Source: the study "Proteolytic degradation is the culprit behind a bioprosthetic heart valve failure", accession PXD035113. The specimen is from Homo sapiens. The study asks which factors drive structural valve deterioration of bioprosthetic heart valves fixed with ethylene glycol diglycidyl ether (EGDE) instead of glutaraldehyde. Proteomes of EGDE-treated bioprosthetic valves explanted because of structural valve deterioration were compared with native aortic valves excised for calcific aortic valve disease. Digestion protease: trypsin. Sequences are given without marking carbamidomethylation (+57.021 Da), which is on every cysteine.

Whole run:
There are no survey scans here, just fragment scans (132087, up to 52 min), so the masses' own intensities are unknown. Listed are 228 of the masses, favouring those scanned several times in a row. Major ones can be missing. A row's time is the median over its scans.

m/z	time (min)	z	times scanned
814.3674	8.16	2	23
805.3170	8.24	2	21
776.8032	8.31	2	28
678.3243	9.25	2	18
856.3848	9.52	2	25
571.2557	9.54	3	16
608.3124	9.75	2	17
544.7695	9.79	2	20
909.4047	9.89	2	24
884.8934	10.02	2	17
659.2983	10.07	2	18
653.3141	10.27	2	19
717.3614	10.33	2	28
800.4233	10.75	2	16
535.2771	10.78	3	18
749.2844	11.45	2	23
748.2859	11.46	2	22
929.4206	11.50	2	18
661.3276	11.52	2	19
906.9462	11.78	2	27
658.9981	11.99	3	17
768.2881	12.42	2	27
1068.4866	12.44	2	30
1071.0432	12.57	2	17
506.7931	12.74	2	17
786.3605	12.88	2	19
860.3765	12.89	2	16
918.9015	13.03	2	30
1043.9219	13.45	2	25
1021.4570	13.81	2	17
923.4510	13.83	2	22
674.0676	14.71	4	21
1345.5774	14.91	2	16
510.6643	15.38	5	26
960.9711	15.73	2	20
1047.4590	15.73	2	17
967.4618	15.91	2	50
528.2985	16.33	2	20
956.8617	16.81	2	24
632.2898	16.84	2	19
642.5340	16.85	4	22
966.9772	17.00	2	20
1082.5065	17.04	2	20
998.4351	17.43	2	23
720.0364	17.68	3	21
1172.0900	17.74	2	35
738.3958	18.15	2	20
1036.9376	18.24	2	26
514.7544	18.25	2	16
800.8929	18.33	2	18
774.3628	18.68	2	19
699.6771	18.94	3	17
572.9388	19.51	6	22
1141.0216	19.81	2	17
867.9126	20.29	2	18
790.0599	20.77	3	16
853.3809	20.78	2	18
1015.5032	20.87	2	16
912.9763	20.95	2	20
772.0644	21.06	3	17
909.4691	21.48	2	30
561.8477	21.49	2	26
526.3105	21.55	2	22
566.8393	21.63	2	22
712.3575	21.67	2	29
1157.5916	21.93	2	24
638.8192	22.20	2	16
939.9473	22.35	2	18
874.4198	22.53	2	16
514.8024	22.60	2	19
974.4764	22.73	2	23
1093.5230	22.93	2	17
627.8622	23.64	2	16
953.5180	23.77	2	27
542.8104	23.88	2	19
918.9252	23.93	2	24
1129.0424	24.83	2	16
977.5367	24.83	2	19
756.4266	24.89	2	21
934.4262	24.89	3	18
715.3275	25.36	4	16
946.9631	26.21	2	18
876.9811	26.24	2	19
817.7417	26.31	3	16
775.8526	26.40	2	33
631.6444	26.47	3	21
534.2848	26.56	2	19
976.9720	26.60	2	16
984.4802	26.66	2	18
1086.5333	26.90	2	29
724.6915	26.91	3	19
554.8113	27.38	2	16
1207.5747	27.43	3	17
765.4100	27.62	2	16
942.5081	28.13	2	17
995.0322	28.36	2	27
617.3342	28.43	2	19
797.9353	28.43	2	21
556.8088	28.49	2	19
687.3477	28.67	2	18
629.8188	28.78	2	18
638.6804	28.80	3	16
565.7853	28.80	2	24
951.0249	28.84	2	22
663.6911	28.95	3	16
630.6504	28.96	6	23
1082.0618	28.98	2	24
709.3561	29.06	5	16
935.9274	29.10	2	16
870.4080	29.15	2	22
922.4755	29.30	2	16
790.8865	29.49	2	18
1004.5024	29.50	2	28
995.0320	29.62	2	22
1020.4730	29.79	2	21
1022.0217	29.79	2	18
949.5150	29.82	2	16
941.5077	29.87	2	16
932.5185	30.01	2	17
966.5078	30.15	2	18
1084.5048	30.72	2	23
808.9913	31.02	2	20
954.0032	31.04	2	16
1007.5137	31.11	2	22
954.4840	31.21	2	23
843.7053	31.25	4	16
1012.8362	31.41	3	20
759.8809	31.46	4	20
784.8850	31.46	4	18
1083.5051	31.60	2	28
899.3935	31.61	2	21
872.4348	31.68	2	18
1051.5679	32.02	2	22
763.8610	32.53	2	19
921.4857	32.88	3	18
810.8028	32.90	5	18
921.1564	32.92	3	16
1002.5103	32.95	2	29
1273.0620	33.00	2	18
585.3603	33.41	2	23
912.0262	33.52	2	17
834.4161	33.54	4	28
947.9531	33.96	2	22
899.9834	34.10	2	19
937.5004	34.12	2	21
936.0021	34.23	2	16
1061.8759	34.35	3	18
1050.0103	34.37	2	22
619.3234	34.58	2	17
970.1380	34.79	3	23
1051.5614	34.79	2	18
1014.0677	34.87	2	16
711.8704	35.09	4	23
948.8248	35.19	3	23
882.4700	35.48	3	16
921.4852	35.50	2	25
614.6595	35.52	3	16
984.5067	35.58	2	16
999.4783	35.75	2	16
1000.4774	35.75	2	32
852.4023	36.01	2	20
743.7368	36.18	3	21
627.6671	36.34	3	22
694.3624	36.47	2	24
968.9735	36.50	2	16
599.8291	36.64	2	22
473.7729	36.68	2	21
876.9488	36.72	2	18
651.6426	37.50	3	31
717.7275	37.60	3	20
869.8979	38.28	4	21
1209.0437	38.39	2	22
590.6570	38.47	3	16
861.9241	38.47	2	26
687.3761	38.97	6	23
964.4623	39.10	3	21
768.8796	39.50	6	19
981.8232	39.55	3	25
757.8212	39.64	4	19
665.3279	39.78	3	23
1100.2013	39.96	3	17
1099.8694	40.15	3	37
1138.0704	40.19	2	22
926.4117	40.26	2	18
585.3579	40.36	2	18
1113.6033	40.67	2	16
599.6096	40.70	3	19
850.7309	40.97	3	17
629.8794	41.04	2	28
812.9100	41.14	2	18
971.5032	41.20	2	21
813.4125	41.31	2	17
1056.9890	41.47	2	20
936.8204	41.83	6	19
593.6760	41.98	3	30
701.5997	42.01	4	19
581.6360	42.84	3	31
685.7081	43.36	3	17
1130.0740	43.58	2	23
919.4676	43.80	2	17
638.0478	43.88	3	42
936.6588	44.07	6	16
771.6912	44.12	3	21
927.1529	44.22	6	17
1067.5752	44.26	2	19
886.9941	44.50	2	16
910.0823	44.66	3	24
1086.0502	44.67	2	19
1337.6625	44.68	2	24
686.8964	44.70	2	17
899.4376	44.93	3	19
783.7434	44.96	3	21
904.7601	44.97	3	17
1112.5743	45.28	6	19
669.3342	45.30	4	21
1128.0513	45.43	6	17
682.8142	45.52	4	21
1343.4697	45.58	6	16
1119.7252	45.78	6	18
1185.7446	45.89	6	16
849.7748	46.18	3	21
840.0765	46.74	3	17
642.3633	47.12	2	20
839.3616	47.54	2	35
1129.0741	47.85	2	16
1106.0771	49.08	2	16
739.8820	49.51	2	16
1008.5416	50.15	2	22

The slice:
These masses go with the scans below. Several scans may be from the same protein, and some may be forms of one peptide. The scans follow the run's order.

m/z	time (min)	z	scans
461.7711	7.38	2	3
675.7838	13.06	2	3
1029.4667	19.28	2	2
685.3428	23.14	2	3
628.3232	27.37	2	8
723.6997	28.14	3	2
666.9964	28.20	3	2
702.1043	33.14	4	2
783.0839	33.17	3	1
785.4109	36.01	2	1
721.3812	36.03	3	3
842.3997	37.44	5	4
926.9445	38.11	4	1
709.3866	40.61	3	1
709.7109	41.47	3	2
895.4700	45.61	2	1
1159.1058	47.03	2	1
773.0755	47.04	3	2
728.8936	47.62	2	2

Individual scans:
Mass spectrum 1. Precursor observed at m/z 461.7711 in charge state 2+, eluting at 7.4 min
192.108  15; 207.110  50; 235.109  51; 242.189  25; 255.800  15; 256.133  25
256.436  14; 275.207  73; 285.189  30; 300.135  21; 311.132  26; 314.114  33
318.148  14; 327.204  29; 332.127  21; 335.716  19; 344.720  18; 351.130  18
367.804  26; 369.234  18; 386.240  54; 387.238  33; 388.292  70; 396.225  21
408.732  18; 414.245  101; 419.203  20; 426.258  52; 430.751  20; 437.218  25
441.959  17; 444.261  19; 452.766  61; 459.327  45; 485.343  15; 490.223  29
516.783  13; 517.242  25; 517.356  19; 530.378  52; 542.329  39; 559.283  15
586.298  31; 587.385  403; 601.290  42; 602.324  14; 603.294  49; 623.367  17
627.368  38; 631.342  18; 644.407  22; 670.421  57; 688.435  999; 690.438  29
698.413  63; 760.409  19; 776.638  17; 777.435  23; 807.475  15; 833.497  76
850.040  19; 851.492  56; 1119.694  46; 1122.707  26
Assignment: AYTGAAIKK (0.99)
Interpreted peaks: a(2) 207.110, b(2) 235.109, y(2) 275.207, b(3)-H2O 318.148, y(7)-H2O²⁺ 335.716, y(7)²⁺ 344.720, y(3) 388.292, y(8)²⁺ 426.258, prec-H2O²⁺ 452.766, y(4) 459.327, b(6)-H2O 517.242, y(6) 587.385, y(7)-H2O 670.421, y(7) 688.435, y(8)-H2O 833.497, y(8) 851.492

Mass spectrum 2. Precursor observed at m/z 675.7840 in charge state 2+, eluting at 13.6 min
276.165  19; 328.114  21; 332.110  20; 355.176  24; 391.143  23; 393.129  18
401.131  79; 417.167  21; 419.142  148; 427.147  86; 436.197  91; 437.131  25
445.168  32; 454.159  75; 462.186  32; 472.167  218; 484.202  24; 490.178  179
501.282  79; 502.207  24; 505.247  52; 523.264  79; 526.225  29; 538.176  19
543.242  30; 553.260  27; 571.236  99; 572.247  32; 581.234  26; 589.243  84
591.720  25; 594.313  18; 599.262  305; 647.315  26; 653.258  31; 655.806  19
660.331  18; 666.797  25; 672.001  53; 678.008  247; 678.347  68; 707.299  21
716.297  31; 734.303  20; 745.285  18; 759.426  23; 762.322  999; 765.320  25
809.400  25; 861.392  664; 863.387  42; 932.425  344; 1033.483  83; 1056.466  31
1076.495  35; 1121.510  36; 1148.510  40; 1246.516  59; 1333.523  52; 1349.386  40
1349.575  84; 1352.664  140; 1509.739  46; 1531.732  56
Assignment: AEDTATYYCTR (0.99)
Interpreted peaks: y(2) 276.165, b(4) 417.167, y(3) 436.197, b(6)-H2O 571.236, b(6) 589.243, y(4) 599.262, b(7)-H2O 734.303, y(5)-NH3 745.285, y(5) 762.322, y(6) 863.387

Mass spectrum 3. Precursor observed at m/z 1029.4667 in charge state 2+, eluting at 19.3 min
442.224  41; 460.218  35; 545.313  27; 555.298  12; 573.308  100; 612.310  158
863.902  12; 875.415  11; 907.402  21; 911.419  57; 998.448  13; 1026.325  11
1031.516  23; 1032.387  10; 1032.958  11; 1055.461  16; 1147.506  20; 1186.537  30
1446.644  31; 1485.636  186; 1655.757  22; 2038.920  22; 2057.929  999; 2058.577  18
Assignment: MISAGLP(ox)GEMGSP(ox)GEP(ox)GPP(ox)GR (0.50) / MISAGLPGEM(ox)GSP(ox)GEP(ox)GPP(ox)GR (0.15)
Interpreted peaks (first sequence): b(5) 460.218, a(6) 545.313, b(6)-H2O 555.298, b(6) 573.308, y(6) 612.310, y(18)²⁺ 863.902, y(19)²⁺ 907.402, y(9) 911.419, y(10) 998.448, y(11) 1055.461, b(12) 1147.506, y(12) 1186.537, b(15) 1446.644, y(15) 1485.636, y(17) 1655.757, prec 2057.929

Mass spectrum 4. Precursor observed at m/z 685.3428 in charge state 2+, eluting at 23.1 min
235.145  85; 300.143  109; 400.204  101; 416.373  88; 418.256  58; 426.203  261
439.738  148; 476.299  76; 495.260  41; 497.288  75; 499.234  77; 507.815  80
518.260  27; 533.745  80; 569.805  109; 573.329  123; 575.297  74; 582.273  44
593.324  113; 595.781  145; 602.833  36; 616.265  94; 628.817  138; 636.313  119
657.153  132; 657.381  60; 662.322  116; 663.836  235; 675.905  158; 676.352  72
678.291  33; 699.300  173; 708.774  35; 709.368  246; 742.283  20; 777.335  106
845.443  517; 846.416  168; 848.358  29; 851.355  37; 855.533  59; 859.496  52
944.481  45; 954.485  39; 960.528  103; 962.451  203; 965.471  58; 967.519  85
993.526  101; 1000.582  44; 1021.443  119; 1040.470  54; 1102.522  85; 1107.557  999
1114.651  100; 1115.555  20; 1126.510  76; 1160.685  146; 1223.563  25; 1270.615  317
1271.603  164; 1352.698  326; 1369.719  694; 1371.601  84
Assignment: VYYVHDFDALK (0.99)
Interpreted peaks: a(2) 235.145, b(3) 426.203, y(5) 593.324, b(5) 662.322, y(8) 944.481, b(8)-H2O 1021.443, y(9) 1107.557, b(10) 1223.563, y(10) 1270.615

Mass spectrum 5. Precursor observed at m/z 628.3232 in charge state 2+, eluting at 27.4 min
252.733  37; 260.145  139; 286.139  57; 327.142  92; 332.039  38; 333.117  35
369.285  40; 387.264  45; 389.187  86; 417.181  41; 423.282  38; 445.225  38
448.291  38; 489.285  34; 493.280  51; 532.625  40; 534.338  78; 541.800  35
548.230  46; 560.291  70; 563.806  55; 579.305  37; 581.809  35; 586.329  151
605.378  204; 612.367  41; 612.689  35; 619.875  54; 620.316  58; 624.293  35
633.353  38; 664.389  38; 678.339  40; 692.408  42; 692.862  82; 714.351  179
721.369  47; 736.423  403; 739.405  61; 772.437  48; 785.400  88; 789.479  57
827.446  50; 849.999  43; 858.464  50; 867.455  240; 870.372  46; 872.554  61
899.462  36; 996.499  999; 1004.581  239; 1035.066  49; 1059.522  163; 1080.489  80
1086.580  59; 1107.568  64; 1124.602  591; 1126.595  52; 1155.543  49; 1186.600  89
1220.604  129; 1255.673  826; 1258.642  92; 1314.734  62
Assignment: MKEMMAFLVR (0.99)
Interpreted peaks: b(2) 260.145, y(3) 387.264, b(3) 389.187, y(4) 534.338, y(5) 605.378, y(6) 736.423, y(7) 867.455, y(8) 996.499, y(9)-NH3 1107.568, y(9) 1124.602

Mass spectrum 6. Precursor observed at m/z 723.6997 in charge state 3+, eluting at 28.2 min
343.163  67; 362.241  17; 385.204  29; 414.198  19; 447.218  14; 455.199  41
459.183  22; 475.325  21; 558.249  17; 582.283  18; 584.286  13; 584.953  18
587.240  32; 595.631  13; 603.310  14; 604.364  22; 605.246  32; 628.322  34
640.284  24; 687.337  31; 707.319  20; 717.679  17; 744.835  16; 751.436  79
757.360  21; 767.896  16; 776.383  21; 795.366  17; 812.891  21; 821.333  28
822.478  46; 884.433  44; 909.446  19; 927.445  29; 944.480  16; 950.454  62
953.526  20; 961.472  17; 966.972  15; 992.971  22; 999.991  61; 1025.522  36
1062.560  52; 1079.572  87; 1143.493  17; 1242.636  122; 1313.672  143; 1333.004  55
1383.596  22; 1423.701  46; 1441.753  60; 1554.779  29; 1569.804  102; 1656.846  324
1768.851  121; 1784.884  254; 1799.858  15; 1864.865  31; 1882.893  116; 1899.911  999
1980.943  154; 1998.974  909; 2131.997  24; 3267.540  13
Assignment: GIVDQSQQAYQEAFEISKK (0.99)
Interpreted peaks: int(VDQ) 343.163, y(3) 362.241, b(4) 385.204, int(DQSQ) 459.183, y(4) 475.325, b(6)-H2O 582.283, y(5) 604.364, y(6) 751.436, y(13)-H2O²⁺ 776.383, y(7) 822.478, y(15)-NH3²⁺ 884.433, b(9)-H2O 909.446, b(9) 927.445, y(16)²⁺ 950.454, y(17)²⁺ 999.991, y(9)-NH3 1062.560, y(9) 1079.572, y(10) 1242.636, y(11) 1313.672, y(12)-H2O 1423.701, y(12) 1441.753, y(13) 1569.804, y(14) 1656.846, y(15) 1784.884, y(16)-NH3 1882.893, y(16) 1899.911, y(17)-H2O 1980.943, y(17) 1998.974

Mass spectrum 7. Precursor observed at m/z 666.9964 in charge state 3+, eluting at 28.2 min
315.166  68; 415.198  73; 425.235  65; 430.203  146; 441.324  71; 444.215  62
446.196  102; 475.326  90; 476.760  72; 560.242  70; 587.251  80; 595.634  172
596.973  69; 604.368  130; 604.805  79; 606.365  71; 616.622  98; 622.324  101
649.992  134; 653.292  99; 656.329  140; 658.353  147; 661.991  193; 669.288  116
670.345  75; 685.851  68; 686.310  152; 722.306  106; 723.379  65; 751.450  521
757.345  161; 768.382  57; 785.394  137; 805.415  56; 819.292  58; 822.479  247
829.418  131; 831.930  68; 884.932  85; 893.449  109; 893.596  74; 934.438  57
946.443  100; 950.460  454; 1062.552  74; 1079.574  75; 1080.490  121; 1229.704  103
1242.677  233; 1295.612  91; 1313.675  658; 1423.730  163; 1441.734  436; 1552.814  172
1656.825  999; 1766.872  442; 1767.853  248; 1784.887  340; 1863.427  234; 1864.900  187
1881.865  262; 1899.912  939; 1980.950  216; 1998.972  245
Against scan 6, this peptide measures about 170.11 Da lighter. Shared peaks include scan 6's y(7), y(9), y(11), y(12), y(14), y(15), y(16) and y(16)²⁺. Shifted by that mass: that scan's b(9) to 757.345 (b(7) here).
Assignment: VDQSQQAYQEAFEISKK (0.99)
Interpreted peaks: a(3) 315.166, y(4) 475.326, y(15)³⁺ 595.634, y(5) 604.368, b(6)-NH3 669.288, b(6) 686.310, b(7) 757.345, y(13)²⁺ 785.394, y(7) 822.479, y(16)²⁺ 950.460, y(9)-NH3 1062.552, y(9) 1079.574, y(11) 1313.675, y(12)-H2O 1423.730, y(12) 1441.734, y(14) 1656.825, y(15)-H2O 1766.872, y(15)-NH3 1767.853, y(15) 1784.887, y(16) 1899.912, prec 1998.972

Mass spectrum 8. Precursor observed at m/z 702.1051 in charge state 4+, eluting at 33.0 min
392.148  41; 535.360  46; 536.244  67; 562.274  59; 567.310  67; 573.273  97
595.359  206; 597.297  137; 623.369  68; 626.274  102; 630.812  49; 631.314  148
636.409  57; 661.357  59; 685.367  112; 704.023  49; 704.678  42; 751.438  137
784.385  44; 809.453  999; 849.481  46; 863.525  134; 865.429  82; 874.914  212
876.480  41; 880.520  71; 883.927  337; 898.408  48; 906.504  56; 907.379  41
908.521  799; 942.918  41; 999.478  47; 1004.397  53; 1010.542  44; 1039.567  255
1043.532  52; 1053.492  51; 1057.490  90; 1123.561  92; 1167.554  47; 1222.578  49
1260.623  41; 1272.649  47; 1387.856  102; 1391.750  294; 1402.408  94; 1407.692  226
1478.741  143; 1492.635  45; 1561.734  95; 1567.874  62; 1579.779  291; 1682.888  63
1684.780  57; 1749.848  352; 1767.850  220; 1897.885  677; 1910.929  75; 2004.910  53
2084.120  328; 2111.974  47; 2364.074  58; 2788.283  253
Assignment: no peptide assigned

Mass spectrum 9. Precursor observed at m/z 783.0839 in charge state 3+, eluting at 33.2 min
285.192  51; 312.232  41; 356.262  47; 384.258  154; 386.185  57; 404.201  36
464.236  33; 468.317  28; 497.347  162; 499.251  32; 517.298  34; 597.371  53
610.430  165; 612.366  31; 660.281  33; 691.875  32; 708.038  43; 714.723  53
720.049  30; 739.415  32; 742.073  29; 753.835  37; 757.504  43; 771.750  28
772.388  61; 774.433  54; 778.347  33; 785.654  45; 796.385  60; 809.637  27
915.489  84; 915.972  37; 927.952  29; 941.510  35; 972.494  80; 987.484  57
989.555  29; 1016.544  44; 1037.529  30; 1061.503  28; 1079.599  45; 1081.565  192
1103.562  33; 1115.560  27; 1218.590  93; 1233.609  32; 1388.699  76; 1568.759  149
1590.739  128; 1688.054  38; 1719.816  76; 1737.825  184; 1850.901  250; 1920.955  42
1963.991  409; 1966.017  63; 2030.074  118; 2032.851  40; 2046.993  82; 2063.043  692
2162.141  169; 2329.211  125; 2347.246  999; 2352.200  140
Assignment: GKVVLLFSDGLDDDVEKLEQK (0.99)
Interpreted peaks: b(3) 285.192, b(4) 384.258, b(5) 497.347, y(4) 517.298, b(6) 610.430, b(7) 757.504, y(6) 774.433, b(17)²⁺ 915.972, y(19)²⁺ 1081.565, y(9) 1103.562, y(10) 1218.590, y(12) 1388.699, y(14) 1590.739, y(15)-H2O 1719.816, y(15) 1737.825, y(16) 1850.901, y(17) 1963.991, y(18) 2063.043, y(19) 2162.141, prec 2347.246

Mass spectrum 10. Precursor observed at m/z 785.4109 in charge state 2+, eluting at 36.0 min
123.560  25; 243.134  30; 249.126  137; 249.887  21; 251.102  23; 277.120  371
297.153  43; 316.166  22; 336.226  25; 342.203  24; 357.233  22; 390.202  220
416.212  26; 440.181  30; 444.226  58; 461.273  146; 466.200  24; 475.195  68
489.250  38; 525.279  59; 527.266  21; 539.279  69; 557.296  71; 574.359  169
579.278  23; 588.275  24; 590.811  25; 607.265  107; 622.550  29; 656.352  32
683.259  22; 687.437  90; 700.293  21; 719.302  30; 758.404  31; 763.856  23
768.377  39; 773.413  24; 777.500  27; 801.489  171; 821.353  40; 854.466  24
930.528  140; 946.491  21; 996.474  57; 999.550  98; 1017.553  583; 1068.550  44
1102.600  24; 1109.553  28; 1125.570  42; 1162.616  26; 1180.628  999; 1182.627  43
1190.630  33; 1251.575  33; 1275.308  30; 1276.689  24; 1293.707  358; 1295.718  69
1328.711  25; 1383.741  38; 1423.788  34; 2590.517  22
Assignment: FEIYSENILNSLK (0.99)
Interpreted peaks: int(EI) 243.134, a(2) 249.126, int(YS) 251.102, b(2) 277.120, b(3) 390.202, y(4) 461.273, y(5) 574.359, y(10)²⁺ 590.811, y(6) 687.437, y(7) 801.489, y(8) 930.528, b(8) 996.474, y(9)-H2O 999.550, y(9) 1017.553, b(9) 1109.553, y(10)-H2O 1162.616, y(10) 1180.628, y(11)-NH3 1276.689, y(11) 1293.707

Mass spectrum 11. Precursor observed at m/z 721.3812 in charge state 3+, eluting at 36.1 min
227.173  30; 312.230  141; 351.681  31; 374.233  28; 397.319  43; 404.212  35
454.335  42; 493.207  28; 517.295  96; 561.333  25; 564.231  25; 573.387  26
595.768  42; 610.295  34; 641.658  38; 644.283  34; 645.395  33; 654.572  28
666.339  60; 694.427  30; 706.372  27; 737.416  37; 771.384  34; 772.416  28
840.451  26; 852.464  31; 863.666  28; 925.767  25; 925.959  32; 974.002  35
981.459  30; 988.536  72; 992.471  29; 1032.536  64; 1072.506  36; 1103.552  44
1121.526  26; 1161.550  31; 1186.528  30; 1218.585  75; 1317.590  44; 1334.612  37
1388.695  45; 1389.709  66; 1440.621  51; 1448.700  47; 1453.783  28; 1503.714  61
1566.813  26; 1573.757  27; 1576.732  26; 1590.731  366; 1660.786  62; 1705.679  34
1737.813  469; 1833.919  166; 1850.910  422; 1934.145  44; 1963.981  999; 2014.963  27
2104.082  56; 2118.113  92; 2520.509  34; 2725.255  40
Compared with scan 9, this peptide measures about 185.11 Da lighter. Recurring here: scan 9's y(4), y(9), y(10), y(14), y(15), y(16) and y(17). Shifted by that mass: that scan's b(5) to 312.230 (b(3) here).
Assignment: VVLLFSDGLDDDVEKLEQK (0.99)
Interpreted peaks: b(3) 312.230, y(3) 404.212, y(4) 517.295, y(5) 645.395, y(11)²⁺ 666.339, y(16)²⁺ 925.959, y(17)-NH3²⁺ 974.002, y(8) 988.536, y(9) 1103.552, y(10) 1218.585, b(13) 1388.695, b(13) M+1 1389.709, y(13) 1503.714, y(14) 1590.731, y(15) 1737.813, y(16) 1850.910, y(17) 1963.981

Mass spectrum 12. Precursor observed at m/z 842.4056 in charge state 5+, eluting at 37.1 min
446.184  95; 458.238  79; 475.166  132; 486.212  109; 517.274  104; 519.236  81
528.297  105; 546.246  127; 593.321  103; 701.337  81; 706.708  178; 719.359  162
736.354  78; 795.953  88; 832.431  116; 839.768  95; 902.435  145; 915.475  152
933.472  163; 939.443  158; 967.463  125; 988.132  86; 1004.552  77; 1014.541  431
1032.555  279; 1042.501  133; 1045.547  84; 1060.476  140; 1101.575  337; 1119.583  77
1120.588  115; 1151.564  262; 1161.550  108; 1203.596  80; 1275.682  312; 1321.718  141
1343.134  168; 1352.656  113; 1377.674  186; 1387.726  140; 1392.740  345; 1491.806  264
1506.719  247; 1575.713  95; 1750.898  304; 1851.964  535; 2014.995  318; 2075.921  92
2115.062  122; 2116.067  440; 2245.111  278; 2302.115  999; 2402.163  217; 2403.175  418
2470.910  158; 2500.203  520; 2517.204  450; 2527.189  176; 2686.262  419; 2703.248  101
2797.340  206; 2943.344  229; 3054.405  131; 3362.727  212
Assignment: YFAHSILTVSEEEWNTGQTYTCVVAHEALPNRVTER (0.99)
Interpreted peaks: b(8)-H2O²⁺ 458.238, int(SEEE) 475.166, b(4) 519.236, y(9)²⁺ 528.297, b(6)-H2O 701.337, b(6) 719.359, y(14)²⁺ 795.953, b(7) 832.431, b(8)-H2O 915.475, b(8) 933.472, b(9)-H2O 1014.541, b(9) 1032.555, b(10)-H2O 1101.575, b(10) 1119.583, y(11) 1321.718, y(23)-NH3²⁺ 1343.134, b(12) 1377.674, y(12) 1392.740, y(13) 1491.806, b(13) 1506.719, y(15) 1750.898, y(16) 1851.964, y(17) 2014.995, b(18)-NH3 2075.921, y(18) 2116.067, y(21) 2402.163, y(21) M+1 2403.175, y(25)-NH3 2943.344

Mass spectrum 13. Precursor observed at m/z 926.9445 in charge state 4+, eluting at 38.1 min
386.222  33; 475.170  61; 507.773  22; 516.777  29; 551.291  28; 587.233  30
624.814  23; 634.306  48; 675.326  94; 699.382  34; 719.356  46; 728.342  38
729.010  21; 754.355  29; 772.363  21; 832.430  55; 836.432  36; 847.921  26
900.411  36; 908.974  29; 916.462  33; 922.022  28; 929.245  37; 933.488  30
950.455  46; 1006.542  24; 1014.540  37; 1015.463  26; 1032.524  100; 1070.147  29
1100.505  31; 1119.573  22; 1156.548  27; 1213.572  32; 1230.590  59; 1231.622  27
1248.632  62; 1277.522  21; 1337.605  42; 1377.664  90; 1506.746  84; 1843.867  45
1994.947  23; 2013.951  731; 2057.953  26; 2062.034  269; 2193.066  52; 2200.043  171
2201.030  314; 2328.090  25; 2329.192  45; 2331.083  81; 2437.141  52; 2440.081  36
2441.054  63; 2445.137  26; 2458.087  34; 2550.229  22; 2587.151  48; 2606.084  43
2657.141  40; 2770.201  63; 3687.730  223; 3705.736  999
Assignment: YFAHSILTVSEEEWNT(-h2o)GQTYTCVVAHEALPNR (0.10) / YFAHSILTVSEEEWNTGQT(-h2o)YTCVVAHEALPNR (0.10) / YFAHSILTVSEEEWNTGQTYT(-h2o)CVVAHEALPNR (0.10)
Interpreted peaks (first sequence): y(3) 386.222, b(9)-H2O²⁺ 507.773, b(9)²⁺ 516.777, b(10)-H2O²⁺ 551.291, b(11)²⁺ 624.814, y(12)-NH3²⁺ 675.326, y(6) 699.382, b(6) 719.356, b(7) 832.430, y(7) 836.432, b(8) 933.488, y(9) 1006.542, b(9)-H2O 1014.540, b(10) 1119.573, b(11) 1248.632, b(12) 1377.664, y(18)-H2O 1994.947, b(18)-NH3 2057.953, y(20) 2328.090, b(21) 2440.081

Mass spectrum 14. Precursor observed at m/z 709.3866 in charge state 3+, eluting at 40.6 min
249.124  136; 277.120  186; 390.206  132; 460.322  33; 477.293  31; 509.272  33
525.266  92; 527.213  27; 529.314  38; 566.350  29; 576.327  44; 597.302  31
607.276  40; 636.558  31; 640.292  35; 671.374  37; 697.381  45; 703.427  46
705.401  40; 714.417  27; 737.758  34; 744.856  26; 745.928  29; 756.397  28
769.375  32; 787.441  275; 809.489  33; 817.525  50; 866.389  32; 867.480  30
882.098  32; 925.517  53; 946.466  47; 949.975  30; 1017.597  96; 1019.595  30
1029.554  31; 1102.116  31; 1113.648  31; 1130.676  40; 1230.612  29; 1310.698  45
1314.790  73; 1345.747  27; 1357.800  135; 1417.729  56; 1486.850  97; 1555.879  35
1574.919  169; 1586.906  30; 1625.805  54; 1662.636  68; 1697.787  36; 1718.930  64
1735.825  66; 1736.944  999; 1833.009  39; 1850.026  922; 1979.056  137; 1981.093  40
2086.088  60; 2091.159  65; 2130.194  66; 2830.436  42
Against scan 10, this peptide measures about 556.33 Da heavier. The peaks in common include that scan's b(2) and b(3). Shifted by that mass: that scan's y(4) to 1017.597 (y(9) here), y(5) to 1130.676 (y(10) here), y(7) to 1357.800 (y(12) here), y(8) to 1486.850 (y(13) here), y(10) to 1736.944 (y(15) here).
Assignment: FEIYSENILNSLKDITVK (0.99)
Interpreted peaks: a(2) 249.124, b(2) 277.120, b(3) 390.206, y(4) 460.322, b(5) 640.292, y(6) 703.427, y(14)²⁺ 787.441, y(16)²⁺ 925.517, y(9) 1017.597, y(10)-NH3 1113.648, y(10) 1130.676, y(12) 1357.800, y(13) 1486.850, y(14)-H2O 1555.879, y(15)-H2O 1718.930, y(15) 1736.944, y(16)-NH3 1833.009, y(16) 1850.026, y(17) 1979.056

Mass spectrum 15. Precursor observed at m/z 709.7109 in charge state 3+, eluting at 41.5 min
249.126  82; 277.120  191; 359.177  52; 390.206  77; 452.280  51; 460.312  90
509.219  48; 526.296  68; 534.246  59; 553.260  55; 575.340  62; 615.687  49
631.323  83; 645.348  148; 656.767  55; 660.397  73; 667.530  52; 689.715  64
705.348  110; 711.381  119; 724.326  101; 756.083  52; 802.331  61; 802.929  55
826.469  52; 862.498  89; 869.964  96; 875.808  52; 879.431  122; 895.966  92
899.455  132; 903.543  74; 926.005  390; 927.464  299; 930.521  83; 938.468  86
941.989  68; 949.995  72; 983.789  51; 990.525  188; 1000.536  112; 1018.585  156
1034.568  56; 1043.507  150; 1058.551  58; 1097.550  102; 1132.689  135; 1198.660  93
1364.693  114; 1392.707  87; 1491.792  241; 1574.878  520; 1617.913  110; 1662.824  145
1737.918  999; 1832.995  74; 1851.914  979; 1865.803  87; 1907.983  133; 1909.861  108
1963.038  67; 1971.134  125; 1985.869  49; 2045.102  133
Relative to scan 14, the neutral mass is about 0.97 Da heavier. Recurring here: scan 14's b(2), b(3) and y(4). Shifted by that mass, divided by the ion's charge: scan 14's y(9) to 1018.585, y(15) to 1737.918, y(16)²⁺ to 926.005.
Assignment: FEIYSENILN(deam)SLKDITVK (0.85)
Interpreted peaks: a(2) 249.126, b(2) 277.120, b(3) 390.206, y(8)²⁺ 452.280, y(4) 460.312, b(4) 553.260, y(5) 575.340, y(8) 903.543, y(16)²⁺ 926.005, y(17)²⁺ 990.525, y(9) 1018.585, y(14) 1574.878, y(15) 1737.918, y(16)-H2O 1832.995, b(17)-H2O 1963.038

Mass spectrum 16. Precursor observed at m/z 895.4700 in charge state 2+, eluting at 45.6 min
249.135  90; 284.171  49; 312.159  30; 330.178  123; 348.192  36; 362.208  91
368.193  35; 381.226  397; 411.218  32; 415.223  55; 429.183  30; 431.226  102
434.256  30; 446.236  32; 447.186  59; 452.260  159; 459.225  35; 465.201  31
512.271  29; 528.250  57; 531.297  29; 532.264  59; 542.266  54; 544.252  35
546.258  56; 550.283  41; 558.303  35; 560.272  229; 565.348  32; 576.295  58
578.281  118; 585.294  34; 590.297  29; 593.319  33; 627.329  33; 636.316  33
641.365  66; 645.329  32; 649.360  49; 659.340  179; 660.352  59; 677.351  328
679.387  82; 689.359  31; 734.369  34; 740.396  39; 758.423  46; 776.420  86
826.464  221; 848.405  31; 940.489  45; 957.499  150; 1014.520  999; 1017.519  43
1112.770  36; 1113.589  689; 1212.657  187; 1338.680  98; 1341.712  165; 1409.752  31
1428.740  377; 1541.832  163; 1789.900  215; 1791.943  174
Assignment: TFLSEVVGMFNIAPHK (0.99)
Interpreted peaks: y(2) 284.171, int(FLS) 348.192, b(3) 362.208, y(3) 381.226, b(4)-H2O 431.226, y(4) 452.260, b(5)-H2O 560.272, y(5) 565.348, b(5) 578.281, a(6) 649.360, b(6)-H2O 659.340, b(6) 677.351, y(6) 679.387, b(7) 776.420, y(7) 826.464, y(8) 957.499, y(9) 1014.520, y(10) 1113.589, y(11) 1212.657, b(12) 1338.680, y(12) 1341.712, y(13) 1428.740, y(14) 1541.832

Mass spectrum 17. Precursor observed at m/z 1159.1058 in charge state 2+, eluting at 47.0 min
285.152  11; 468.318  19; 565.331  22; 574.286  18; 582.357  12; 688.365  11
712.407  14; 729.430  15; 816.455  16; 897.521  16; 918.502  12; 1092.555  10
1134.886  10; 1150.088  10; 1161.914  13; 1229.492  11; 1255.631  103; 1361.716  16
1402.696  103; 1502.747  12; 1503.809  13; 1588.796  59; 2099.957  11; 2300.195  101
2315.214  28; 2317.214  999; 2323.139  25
Assignment: LGLALNFSVFYYEILNSPEK (0.90)
Interpreted peaks: b(5) 468.318, b(6)-NH3 565.331, y(5) 574.286, b(6) 582.357, b(7)-NH3 712.407, b(7) 729.430, b(8) 816.455, b(9)-H2O 897.521, y(9) 1092.555, prec-H2O²⁺ 1150.088, y(10) 1255.631, y(11) 1402.696, y(13) 1588.796, prec 2317.214

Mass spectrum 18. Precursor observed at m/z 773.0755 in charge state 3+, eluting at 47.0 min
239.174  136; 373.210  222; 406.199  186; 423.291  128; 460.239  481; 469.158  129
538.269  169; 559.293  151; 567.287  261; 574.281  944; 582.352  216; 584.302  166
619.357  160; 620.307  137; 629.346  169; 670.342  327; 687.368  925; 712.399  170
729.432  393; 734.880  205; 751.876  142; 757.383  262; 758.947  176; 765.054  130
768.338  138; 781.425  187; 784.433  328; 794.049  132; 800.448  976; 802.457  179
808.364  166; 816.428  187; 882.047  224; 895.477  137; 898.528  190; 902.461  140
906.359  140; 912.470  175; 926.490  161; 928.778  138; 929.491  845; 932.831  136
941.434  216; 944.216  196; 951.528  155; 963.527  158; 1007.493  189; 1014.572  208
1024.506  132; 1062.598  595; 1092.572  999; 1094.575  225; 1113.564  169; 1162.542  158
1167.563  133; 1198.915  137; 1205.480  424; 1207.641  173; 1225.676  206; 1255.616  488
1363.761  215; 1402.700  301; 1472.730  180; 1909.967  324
Same neutral mass as scan 17, in a different charge state and at about the same time. Recurring here: scan 17's b(6), b(7), y(5), y(9), y(10) and y(11).
Assignment: LGLALNFSVFYYEILNSPEK (0.99)
Interpreted peaks: y(3) 373.210, int(YEI) 406.199, y(4) 460.239, y(9)-NH3²⁺ 538.269, y(5) 574.281, b(6) 582.352, y(6)-NH3 670.342, y(6) 687.368, b(7)-NH3 712.399, b(7) 729.432, y(7) 800.448, y(8)-NH3 912.470, y(8) 929.491, b(10) 1062.598, y(9) 1092.572, b(11)-H2O 1207.641, b(11) 1225.676, y(10) 1255.616, y(11) 1402.700

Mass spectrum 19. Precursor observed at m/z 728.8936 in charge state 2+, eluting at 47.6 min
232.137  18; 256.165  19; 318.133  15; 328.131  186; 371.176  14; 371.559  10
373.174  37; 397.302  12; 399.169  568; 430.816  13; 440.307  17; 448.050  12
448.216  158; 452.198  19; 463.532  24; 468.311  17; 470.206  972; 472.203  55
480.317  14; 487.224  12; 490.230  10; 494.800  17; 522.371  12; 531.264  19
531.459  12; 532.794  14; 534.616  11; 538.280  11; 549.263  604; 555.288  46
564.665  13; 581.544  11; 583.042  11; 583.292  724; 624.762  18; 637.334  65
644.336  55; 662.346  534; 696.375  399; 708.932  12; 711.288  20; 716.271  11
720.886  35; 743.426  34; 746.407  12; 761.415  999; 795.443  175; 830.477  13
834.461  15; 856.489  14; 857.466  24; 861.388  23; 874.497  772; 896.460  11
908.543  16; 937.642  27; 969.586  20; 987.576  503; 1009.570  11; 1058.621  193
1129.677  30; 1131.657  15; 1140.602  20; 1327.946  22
Assignment: unidentified

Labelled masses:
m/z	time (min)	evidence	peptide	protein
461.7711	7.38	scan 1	AYTGAAIKK	COL6A6
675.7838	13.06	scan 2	AEDTATYYCTR	-
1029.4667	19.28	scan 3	MISAGLP(ox)GEMGSP(ox)GEP(ox)GPP(ox)GR (uncertain)	COL6A6, if the peptide is right
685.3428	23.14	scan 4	VYYVHDFDALK	COL6A6
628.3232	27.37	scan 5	MKEMMAFLVR	COL6A6
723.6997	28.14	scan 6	GIVDQSQQAYQEAFEISKK	YWHAZ
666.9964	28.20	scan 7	VDQSQQAYQEAFEISKK	YWHAZ
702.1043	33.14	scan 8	not assigned	-
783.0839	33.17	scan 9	GKVVLLFSDGLDDDVEKLEQK	COL6A6
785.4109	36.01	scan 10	FEIYSENILNSLK	COL6A6
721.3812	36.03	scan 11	VVLLFSDGLDDDVEKLEQK	COL6A6
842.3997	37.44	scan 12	YFAHSILTVSEEEWNTGQTYTCVVAHEALPNRVTER	Immunoglobulin mu heavy chain (P0DOX6)
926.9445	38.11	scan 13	YFAHSILTVSEEEWNT(-h2o)GQTYTCVVAHEALPNR (only a guess)	Immunoglobulin mu heavy chain (P0DOX6), if the peptide is right
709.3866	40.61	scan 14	FEIYSENILNSLKDITVK	COL6A6
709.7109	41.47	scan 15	FEIYSENILN(deam)SLKDITVK	COL6A6
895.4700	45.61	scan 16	TFLSEVVGMFNIAPHK	COL6A6
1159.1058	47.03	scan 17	LGLALNFSVFYYEILNSPEK	YWHAZ (or a close relative)
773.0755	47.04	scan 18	LGLALNFSVFYYEILNSPEK	YWHAZ (or a close relative)
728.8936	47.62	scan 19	not assigned	-

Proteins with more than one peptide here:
- Scans 1, 4, 5, 9, 10, 11, 14, 15 and 16: 8 peptides of Collagen alpha-6(VI) chain (COL6A6, A6NMZ7). These scans cover residues 306-314, 457-472, 590-600, 1254-1271, 1296-1316 and 1776-1785 of its 2263 residues. Scan 3 may belong here too.
- Scans 6, 7, 17 and 18: 3 peptides of 14-3-3 protein zeta/delta (YWHAZ, P63104). These scans cover residues 140-158 and 168-187 of its 245 residues. 1 of the peptides could also come from a close relative.